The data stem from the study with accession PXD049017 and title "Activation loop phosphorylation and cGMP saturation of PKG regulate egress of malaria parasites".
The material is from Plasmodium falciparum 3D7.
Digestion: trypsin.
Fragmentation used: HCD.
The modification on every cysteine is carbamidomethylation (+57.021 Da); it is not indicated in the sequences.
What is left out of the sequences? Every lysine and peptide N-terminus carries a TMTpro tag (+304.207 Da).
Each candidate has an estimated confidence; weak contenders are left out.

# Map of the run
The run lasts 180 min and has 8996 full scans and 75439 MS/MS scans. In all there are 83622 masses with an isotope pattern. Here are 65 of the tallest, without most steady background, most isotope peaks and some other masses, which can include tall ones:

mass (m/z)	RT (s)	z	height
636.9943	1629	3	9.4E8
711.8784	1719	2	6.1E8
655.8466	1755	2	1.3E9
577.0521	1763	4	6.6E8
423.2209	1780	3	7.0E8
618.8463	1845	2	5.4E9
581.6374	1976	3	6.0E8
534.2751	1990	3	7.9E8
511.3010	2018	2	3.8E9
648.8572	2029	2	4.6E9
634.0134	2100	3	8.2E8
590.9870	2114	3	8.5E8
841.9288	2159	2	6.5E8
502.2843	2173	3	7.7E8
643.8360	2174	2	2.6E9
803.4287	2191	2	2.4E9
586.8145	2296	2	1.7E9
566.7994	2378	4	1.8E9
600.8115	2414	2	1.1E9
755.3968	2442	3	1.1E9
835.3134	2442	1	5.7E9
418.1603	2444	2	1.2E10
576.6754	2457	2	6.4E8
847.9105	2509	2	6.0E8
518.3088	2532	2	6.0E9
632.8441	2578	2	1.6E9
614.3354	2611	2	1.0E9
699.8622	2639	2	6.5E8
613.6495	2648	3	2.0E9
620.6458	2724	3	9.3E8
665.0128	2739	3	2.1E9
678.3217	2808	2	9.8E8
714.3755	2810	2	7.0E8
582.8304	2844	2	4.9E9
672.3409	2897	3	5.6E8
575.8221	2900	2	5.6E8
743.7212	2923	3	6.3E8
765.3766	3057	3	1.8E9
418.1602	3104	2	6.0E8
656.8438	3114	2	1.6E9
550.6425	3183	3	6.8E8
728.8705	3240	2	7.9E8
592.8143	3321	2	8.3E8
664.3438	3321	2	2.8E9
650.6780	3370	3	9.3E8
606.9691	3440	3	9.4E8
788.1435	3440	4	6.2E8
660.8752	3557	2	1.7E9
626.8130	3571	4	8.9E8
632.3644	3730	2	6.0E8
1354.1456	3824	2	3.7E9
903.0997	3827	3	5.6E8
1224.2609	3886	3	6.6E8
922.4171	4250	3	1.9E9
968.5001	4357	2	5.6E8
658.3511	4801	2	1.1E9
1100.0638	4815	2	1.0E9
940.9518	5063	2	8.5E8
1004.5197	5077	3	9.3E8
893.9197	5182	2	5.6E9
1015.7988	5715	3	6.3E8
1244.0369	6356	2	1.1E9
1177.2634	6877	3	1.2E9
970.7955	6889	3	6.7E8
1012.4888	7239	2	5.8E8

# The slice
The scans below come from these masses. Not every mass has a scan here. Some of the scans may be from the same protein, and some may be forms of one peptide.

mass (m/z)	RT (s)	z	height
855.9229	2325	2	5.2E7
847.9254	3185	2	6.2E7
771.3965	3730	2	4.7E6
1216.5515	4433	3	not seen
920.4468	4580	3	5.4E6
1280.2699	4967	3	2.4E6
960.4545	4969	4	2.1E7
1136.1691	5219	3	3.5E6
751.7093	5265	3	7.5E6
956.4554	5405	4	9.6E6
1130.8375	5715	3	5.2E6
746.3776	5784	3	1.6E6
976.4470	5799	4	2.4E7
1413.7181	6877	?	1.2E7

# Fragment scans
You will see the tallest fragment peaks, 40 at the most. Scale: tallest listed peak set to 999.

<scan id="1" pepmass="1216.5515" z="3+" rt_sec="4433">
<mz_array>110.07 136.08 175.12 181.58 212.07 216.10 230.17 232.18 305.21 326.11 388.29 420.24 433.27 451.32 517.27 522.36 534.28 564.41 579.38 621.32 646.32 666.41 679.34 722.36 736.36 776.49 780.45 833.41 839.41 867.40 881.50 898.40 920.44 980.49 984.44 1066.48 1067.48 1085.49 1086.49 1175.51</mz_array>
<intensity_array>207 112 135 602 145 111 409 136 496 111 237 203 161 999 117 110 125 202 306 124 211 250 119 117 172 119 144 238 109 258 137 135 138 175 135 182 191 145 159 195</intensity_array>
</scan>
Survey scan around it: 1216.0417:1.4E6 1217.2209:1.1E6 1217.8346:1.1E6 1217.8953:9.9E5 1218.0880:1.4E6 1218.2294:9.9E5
Match: DNSTCT(+79.97)TILSNNEM(+15.99)NTNDNNLTNSGAK
Confidence in the match: 0.40
Lower-ranked matches: DNSTCTT(+79.97)ILSNNEM(+15.99)NTNDNNLTNSGAK - 0.25; DNSTCTTILS(+79.97)NNEM(+15.99)NTNDNNLTNSGAK - 0.15; DNSTCTTILSNNEM(+15.99)NT(+79.97)NDNNLTNSGAK - 0.05
Source protein: PH domain-containing protein (PF3D7_1141300, Q8IHV2)
Matched peaks (top candidate):
* 216.10 = int(SGA)
* 305.21 = cleaved tag
* 420.24 = b1
* 451.32 = y1
* 522.36 = y2
* 534.28 = b2
* 579.38 = y3
* 621.32 = b3
* 666.41 = y4
* 722.36 = b4
* 780.45 = y5
* 881.50 = y6
* 1066.48 = b7-98
* 1067.48 = b7-98 M+1

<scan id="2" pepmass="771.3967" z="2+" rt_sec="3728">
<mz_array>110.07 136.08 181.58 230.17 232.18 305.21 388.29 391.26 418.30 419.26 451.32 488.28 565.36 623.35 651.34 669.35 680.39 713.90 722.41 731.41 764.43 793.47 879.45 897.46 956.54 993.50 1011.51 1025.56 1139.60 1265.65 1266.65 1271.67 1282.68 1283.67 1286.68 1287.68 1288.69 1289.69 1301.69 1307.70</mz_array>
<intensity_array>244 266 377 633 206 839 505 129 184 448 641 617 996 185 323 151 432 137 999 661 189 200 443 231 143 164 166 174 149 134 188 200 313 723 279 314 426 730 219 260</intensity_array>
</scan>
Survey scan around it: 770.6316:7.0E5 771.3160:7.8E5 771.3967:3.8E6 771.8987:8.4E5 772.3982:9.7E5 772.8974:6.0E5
Match: NS(+79.97)YLDNK
Confidence in the match: 0.99
Lower-ranked matches: nothing close
Source protein: PH domain-containing protein (PF3D7_1141300, Q8IHV2)
Matched peaks:
* 136.08 = imm Y
* 305.21 = cleaved tag
* 391.26 = a1
* 419.26 = b1
* 451.32 = y1
* 488.28 = b2-98
* 565.36 = y2
* 651.34 = b3-98
* 680.39 = y3
* 722.41 = p-98^2+
* 764.43 = b4-98
* 793.47 = y4
* 879.45 = b5-98
* 956.54 = y5
* 993.50 = b6-98
* 1025.56 = y6-98

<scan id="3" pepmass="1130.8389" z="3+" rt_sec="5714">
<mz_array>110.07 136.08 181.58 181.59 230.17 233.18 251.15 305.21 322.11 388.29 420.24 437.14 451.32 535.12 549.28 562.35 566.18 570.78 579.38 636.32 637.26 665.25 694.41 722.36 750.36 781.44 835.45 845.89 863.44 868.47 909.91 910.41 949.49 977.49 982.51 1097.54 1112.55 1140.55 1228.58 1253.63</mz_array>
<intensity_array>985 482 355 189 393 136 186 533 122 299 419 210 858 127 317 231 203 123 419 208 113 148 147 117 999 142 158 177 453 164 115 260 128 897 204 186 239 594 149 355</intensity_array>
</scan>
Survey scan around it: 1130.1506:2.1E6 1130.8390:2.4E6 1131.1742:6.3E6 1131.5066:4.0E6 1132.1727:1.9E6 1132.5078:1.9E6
Match: DESNLNYLHS(+79.97)DDEVFMDNSSDQK
Confidence in the match: 0.99
Lower-ranked matches: nothing close
Source protein: PH domain-containing protein (PF3D7_1141300, Q8IHV2)
Matched peaks:
* 110.07 = imm H
* 136.08 = imm Y
* 251.15 = int(LH)
* 305.21 = cleaved tag
* 420.24 = b1
* 451.32 = y1
* 535.12 = int(HS(+79.97)DD)
* 549.28 = b2
* 562.35 = y2-17
* 579.38 = y2
* 636.32 = b3
* 694.41 = y3
* 722.36 = a4
* 750.36 = b4
* 781.44 = y4
* 835.45 = a5
* 863.44 = b5
* 868.47 = y5
* 909.91 = b13-98^2+
* 949.49 = a6
* 977.49 = b6
* 982.51 = y6
* 1097.54 = y7
* 1112.55 = a7
* 1140.55 = b7
* 1228.58 = y8
* 1253.63 = b8

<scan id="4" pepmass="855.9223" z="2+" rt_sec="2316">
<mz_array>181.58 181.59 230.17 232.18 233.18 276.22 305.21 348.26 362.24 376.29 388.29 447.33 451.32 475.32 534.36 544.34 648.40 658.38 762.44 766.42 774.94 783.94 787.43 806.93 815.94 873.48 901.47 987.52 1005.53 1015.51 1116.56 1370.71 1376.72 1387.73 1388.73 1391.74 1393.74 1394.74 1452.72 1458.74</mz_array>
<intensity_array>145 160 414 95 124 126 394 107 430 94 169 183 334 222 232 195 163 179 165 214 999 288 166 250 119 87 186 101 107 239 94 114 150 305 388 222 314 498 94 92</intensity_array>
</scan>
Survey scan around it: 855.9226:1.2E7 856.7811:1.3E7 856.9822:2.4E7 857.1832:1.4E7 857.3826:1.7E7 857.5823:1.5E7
Match: GIS(+79.97)NENNM(+15.99)K
Confidence in the match: 0.99
Lower-ranked matches: nothing close
Source protein: PH domain-containing protein (PF3D7_1141300, Q8IHV2)
Matched peaks:
* 305.21 = cleaved tag
* 362.24 = b1
* 447.33 = a2
* 451.32 = y1
* 475.32 = b2
* 534.36 = y2-64
* 544.34 = b3-98
* 648.40 = y3-64
* 658.38 = b4-98
* 762.44 = y4-64
* 787.43 = b5-98
* 806.93 = p-98^2+
* 901.47 = b6-98
* 1005.53 = y6-64
* 1015.51 = b7-98

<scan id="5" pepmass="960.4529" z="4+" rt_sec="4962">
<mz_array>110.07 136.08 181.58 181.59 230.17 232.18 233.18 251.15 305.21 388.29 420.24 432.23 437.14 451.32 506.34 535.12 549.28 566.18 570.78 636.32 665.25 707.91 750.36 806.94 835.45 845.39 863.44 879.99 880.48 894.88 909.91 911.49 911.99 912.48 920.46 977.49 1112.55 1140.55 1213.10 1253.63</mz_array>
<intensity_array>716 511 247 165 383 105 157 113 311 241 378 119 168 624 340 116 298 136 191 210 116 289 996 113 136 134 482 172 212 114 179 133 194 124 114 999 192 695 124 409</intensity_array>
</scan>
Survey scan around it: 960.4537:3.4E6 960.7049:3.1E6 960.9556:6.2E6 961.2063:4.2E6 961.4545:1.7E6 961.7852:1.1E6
Against scan 3, this peptide measures about 448.29 Da heavier. Shared peaks include that scan's b2, b3, b4, b5, b6, b7, b8 and y1.
Match: DESNLNYLHS(+79.97)DDEVFM(+15.99)DNSSDQKK
Confidence in the match: 0.99
Lower-ranked matches: nothing close
Source protein: PH domain-containing protein (PF3D7_1141300, Q8IHV2)
Matched peaks:
* 110.07 = imm H
* 136.08 = imm Y
* 251.15 = int(LH)
* 305.21 = cleaved tag
* 420.24 = b1
* 451.32 = y1
* 506.34 = y3^2+
* 535.12 = int(HS(+79.97)DD)
* 549.28 = b2
* 636.32 = b3
* 707.91 = y7^2+
* 750.36 = b4
* 835.45 = a5
* 845.39 = b12-98^2+
* 863.44 = b5
* 880.48 = y10-64^2+
* 909.91 = b13-98^2+
* 912.48 = y10^2+
* 977.49 = b6
* 1112.55 = a7
* 1140.55 = b7
* 1253.63 = b8

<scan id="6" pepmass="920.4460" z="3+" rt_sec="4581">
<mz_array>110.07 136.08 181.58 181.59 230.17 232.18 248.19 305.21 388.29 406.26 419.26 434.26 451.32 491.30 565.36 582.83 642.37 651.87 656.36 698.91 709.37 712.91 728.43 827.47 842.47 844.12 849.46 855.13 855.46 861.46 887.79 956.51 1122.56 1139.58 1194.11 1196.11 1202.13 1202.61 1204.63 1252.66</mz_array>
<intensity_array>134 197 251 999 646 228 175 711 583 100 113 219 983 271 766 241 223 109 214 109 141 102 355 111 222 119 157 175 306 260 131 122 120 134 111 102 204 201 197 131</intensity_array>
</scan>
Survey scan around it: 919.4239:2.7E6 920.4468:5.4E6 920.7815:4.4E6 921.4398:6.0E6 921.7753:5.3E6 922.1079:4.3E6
Match: EKDS(+79.97)NFIS(+79.97)NNNYNK
Confidence in the match: 0.99
Lower-ranked matches: nothing close
Source protein: PH domain-containing protein (PF3D7_1141300, Q8IHV2)
Matched peaks:
* 136.08 = imm Y
* 305.21 = cleaved tag
* 406.26 = a1
* 434.26 = b1
* 451.32 = y1
* 491.30 = b3^2+
* 565.36 = y2
* 582.83 = b5-98^2+
* 656.36 = b6-98^2+
* 712.91 = b7-98^2+
* 728.43 = y3
* 842.47 = y4
* 887.79 = p-98^3+
* 956.51 = y5
* 1139.58 = y7-98
* 1252.66 = y8-98

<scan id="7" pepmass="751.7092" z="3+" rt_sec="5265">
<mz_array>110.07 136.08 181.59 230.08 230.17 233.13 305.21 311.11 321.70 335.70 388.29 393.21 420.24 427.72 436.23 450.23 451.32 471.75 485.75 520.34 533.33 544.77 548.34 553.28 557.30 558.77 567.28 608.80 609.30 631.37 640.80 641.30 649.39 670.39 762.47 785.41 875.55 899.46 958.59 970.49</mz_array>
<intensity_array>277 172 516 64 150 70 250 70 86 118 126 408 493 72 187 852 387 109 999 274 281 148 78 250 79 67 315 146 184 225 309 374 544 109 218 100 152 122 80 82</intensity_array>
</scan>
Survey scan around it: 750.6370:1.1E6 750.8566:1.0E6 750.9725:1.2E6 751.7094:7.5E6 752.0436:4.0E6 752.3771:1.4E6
Match: DLHDNAYM(+15.99)LIES(+79.97)K
Confidence in the match: 0.99
Lower-ranked matches: nothing close
Source protein: PH domain-containing protein (PF3D7_1141300, Q8IHV2)
Matched peaks:
* 110.07 = imm H
* 136.08 = imm Y
* 305.21 = cleaved tag
* 311.11 = int(YM(+15.99))
* 335.70 = b3^2+
* 393.21 = b4^2+
* 420.24 = b1
* 450.23 = b5^2+
* 451.32 = y1
* 485.75 = b6^2+
* 520.34 = y2-98
* 533.33 = b2
* 558.77 = b7-17^2+
* 567.28 = b7^2+
* 640.80 = b8^2+
* 641.30 = b8^2+ M+1
* 649.39 = y3-98
* 670.39 = b3
* 762.47 = y4-98
* 785.41 = b4
* 875.55 = y5-98
* 899.46 = b5
* 970.49 = b6

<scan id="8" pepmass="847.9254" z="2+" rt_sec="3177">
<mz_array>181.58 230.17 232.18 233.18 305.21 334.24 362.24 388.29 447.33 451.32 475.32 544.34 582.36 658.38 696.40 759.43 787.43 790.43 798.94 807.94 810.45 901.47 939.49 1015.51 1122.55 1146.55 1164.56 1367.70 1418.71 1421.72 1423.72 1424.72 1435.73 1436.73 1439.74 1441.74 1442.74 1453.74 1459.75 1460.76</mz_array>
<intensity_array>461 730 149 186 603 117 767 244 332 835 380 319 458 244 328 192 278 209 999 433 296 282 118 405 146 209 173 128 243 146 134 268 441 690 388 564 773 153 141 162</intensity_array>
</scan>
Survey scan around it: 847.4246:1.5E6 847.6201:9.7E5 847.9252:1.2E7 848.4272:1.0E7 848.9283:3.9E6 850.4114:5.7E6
Compared with scan 4, this peptide measures about 15.99 Da lighter. Shared peaks include that scan's b1, b2 and y1.
Match: GIS(+79.97)NENNMK
Confidence in the match: 0.99
Lower-ranked matches: nothing close
Source protein: PH domain-containing protein (PF3D7_1141300, Q8IHV2)
Matched peaks:
* 305.21 = cleaved tag
* 334.24 = a1
* 362.24 = b1
* 447.33 = a2
* 451.32 = y1
* 475.32 = b2
* 544.34 = b3-98
* 582.36 = y2
* 658.38 = b4-98
* 696.40 = y3
* 787.43 = b5-98
* 798.94 = p-98^2+
* 810.45 = y4
* 901.47 = b6-98
* 939.49 = y5
* 1015.51 = b7-98
* 1122.55 = y7-98
* 1146.55 = b8-98

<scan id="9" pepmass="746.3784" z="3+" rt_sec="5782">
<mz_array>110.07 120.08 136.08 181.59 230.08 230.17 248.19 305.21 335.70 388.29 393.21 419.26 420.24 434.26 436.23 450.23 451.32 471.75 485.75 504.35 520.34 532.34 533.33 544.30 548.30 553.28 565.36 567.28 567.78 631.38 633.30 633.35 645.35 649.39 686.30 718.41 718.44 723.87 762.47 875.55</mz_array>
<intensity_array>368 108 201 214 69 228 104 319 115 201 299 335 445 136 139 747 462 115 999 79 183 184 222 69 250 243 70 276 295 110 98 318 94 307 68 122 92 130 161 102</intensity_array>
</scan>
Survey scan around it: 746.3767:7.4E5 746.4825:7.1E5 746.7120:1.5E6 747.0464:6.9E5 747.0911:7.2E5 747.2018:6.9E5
Against scan 7, this peptide measures about 15.99 Da lighter. The peaks in common include scan 7's b1, b2, b3^2+, b4^2+, b5^2+, b6^2+, b7^2+ and y1.
Match: DLHDNAYMLIES(+79.97)K
Confidence in the match: 0.99
Lower-ranked matches: nothing close
Source protein: PH domain-containing protein (PF3D7_1141300, Q8IHV2)
Matched peaks:
* 110.07 = imm H
* 136.08 = imm Y
* 230.08 = int(DN)
* 305.21 = cleaved tag
* 335.70 = b3^2+
* 393.21 = b4^2+
* 420.24 = b1
* 450.23 = b5^2+
* 451.32 = y1
* 485.75 = b6^2+
* 520.34 = y2-98
* 533.33 = b2
* 567.28 = b7^2+
* 567.78 = b7^2+ M+1
* 649.39 = y3-98
* 762.47 = y4-98
* 875.55 = y5-98

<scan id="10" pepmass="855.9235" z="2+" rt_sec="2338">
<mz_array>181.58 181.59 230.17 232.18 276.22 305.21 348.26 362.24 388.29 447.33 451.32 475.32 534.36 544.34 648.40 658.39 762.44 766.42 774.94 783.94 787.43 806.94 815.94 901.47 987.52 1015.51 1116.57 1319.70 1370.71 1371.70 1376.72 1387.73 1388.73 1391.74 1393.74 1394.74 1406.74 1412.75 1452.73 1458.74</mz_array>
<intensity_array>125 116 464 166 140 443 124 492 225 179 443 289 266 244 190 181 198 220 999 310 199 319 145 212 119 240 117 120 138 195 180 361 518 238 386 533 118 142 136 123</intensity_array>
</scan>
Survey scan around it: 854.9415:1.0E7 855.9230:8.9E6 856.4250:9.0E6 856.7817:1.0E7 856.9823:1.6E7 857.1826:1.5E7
Same precursor as scan 4 and at about the same time. Shared peaks include scan 4's b1, b2 and y1.
Match: GIS(+79.97)NENNM(+15.99)K
Confidence in the match: 0.99
Lower-ranked matches: nothing close
Source protein: PH domain-containing protein (PF3D7_1141300, Q8IHV2)
Matched peaks:
* 305.21 = cleaved tag
* 362.24 = b1
* 447.33 = a2
* 451.32 = y1
* 475.32 = b2
* 534.36 = y2-64
* 544.34 = b3-98
* 648.40 = y3-64
* 658.39 = b4-98
* 762.44 = y4-64
* 787.43 = b5-98
* 806.94 = p-98^2+
* 901.47 = b6-98
* 1015.51 = b7-98

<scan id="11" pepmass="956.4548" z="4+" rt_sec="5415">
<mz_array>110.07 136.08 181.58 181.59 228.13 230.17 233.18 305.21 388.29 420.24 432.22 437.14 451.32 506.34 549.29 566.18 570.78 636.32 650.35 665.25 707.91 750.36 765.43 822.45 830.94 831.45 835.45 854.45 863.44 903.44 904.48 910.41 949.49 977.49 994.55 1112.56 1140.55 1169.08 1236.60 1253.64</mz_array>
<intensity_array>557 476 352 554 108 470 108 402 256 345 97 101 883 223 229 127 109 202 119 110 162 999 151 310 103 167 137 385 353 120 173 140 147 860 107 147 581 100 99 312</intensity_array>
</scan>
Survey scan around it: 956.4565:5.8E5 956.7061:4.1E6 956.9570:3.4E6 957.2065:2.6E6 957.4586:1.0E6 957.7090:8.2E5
Against scan 5, the neutral mass is about 15.99 Da lighter. Shared peaks include scan 5's b4, b5, b6, b7, b8, y1, y3^2+ and y7^2+. Moved by the same mass, divided by the ion's charge: that scan's y10^2+ to 904.48.
Match: DESNLNYLHS(+79.97)DDEVFMDNSSDQKK
Confidence in the match: 0.99
Lower-ranked matches: nothing close
Source protein: PH domain-containing protein (PF3D7_1141300, Q8IHV2)
Matched peaks:
* 110.07 = imm H
* 136.08 = imm Y
* 228.13 = int(NL)
* 305.21 = cleaved tag
* 420.24 = b1
* 451.32 = y1
* 506.34 = y3^2+
* 549.29 = b2
* 636.32 = b3
* 707.91 = y7^2+
* 750.36 = b4
* 765.43 = y8^2+
* 830.94 = y9^2+
* 831.45 = y9^2+ M+1
* 835.45 = a5
* 863.44 = b5
* 904.48 = y10^2+
* 949.49 = a6
* 977.49 = b6
* 1112.56 = a7
* 1140.55 = b7
* 1236.60 = b8-17
* 1253.64 = b8

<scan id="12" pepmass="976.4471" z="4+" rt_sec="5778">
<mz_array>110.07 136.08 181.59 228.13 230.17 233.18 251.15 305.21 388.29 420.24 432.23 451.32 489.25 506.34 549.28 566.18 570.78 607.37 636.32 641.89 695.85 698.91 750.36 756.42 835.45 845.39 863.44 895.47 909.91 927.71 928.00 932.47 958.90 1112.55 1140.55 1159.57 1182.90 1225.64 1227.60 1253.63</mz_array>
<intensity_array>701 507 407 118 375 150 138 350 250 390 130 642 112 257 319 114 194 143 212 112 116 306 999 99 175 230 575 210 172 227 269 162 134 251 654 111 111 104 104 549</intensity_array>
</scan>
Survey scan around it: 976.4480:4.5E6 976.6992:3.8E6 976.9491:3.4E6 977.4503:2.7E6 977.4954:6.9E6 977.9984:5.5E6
Compared with scan 11, the neutral mass is about 79.97 Da heavier. Shared peaks include scan 11's b2, b3, b4, b5, b7, b8, y1 and y3^2+.
Match: DESNLNYLHS(+79.97)DDEVFMDNS(+79.97)SDQKK
Confidence in the match: 0.80
Lower-ranked matches: DESNLNYLHS(+79.97)DDEVFMDNSS(+79.97)DQKK - 0.15
Source protein: PH domain-containing protein (PF3D7_1141300, Q8IHV2)
Matched peaks (top candidate):
* 110.07 = imm H
* 136.08 = imm Y
* 228.13 = int(NL)
* 251.15 = int(LH)
* 305.21 = cleaved tag
* 420.24 = b1
* 451.32 = y1
* 506.34 = y3^2+
* 549.28 = b2
* 607.37 = y5^2+
* 636.32 = b3
* 641.89 = y6-98^2+
* 695.85 = b9^2+
* 698.91 = y7-98^2+
* 750.36 = b4
* 756.42 = y8-98^2+
* 835.45 = a5
* 845.39 = b12-98^2+
* 863.44 = b5
* 895.47 = y10-98^2+
* 909.91 = b13-98^2+
* 958.90 = b13^2+
* 1112.55 = a7
* 1140.55 = b7
* 1225.64 = a8
* 1253.63 = b8

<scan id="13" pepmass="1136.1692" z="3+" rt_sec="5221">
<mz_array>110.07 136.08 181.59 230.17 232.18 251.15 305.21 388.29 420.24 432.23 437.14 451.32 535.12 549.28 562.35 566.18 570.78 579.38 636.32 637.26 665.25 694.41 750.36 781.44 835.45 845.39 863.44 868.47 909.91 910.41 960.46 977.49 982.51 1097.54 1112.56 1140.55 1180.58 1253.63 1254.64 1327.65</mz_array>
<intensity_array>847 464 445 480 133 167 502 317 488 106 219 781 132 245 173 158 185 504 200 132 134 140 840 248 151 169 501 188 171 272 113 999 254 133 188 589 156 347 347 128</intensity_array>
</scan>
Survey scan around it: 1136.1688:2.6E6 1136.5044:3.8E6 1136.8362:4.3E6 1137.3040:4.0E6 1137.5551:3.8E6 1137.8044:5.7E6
Against scan 3, the neutral mass is about 15.99 Da heavier. Shared peaks include that scan's b8, y1, y2, y3, y4, y5, y6 and y7.
Match: DESNLNYLHS(+79.97)DDEVFM(+15.99)DNSSDQK
Confidence in the match: 0.99
Lower-ranked matches: nothing close
Source protein: PH domain-containing protein (PF3D7_1141300, Q8IHV2)
Matched peaks:
* 110.07 = imm H
* 136.08 = imm Y
* 251.15 = int(LH)
* 305.21 = cleaved tag
* 420.24 = b1
* 451.32 = y1
* 535.12 = int(HS(+79.97)DD)
* 549.28 = b2
* 562.35 = y2-17
* 579.38 = y2
* 636.32 = b3
* 694.41 = y3
* 750.36 = b4
* 781.44 = y4
* 835.45 = a5
* 845.39 = b12-98^2+
* 863.44 = b5
* 868.47 = y5
* 909.91 = b13-98^2+
* 910.41 = b13-98^2+ M+1
* 960.46 = b6-17
* 977.49 = b6
* 982.51 = y6
* 1097.54 = y7
* 1112.56 = a7
* 1140.55 = b7
* 1180.58 = y8-64
* 1253.63 = b8
* 1254.64 = b8 M+1
* 1327.65 = y9-64

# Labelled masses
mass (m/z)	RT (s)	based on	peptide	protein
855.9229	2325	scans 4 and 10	GIS(+79.97)NENNM(+15.99)K	PH domain-containing protein (Q8IHV2)
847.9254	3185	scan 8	GIS(+79.97)NENNMK	PH domain-containing protein (Q8IHV2)
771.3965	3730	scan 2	NS(+79.97)YLDNK	PH domain-containing protein (Q8IHV2)
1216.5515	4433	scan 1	DNSTCT(+79.97)TILSNNEM(+15.99)NTNDNNLTNSGAK (site uncertain)	PH domain-containing protein (Q8IHV2)
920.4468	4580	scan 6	EKDS(+79.97)NFIS(+79.97)NNNYNK	PH domain-containing protein (Q8IHV2)
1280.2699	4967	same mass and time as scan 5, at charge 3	DESNLNYLHS(+79.97)DDEVFM(+15.99)DNSSDQKK	PH domain-containing protein (Q8IHV2)
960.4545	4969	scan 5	DESNLNYLHS(+79.97)DDEVFM(+15.99)DNSSDQKK	PH domain-containing protein (Q8IHV2)
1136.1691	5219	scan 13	DESNLNYLHS(+79.97)DDEVFM(+15.99)DNSSDQK	PH domain-containing protein (Q8IHV2)
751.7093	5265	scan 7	DLHDNAYM(+15.99)LIES(+79.97)K	PH domain-containing protein (Q8IHV2)
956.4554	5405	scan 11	DESNLNYLHS(+79.97)DDEVFMDNSSDQKK	PH domain-containing protein (Q8IHV2)
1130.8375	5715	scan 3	DESNLNYLHS(+79.97)DDEVFMDNSSDQK	PH domain-containing protein (Q8IHV2)
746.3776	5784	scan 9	DLHDNAYMLIES(+79.97)K	PH domain-containing protein (Q8IHV2)
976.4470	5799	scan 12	DESNLNYLHS(+79.97)DDEVFMDNS(+79.97)SDQKK (site uncertain)	PH domain-containing protein (Q8IHV2)
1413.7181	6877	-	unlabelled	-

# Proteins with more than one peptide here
- Scans 1, 2, 3, 4, 5, 6, 7, 8, 9, 10, 11, 12 and 13: 7 peptides of PH domain-containing protein (PF3D7_1141300, Q8IHV2). These scans cover residues 217-240, 288-301, 342-357, 432-458 and 491-503 of its 1012 residues.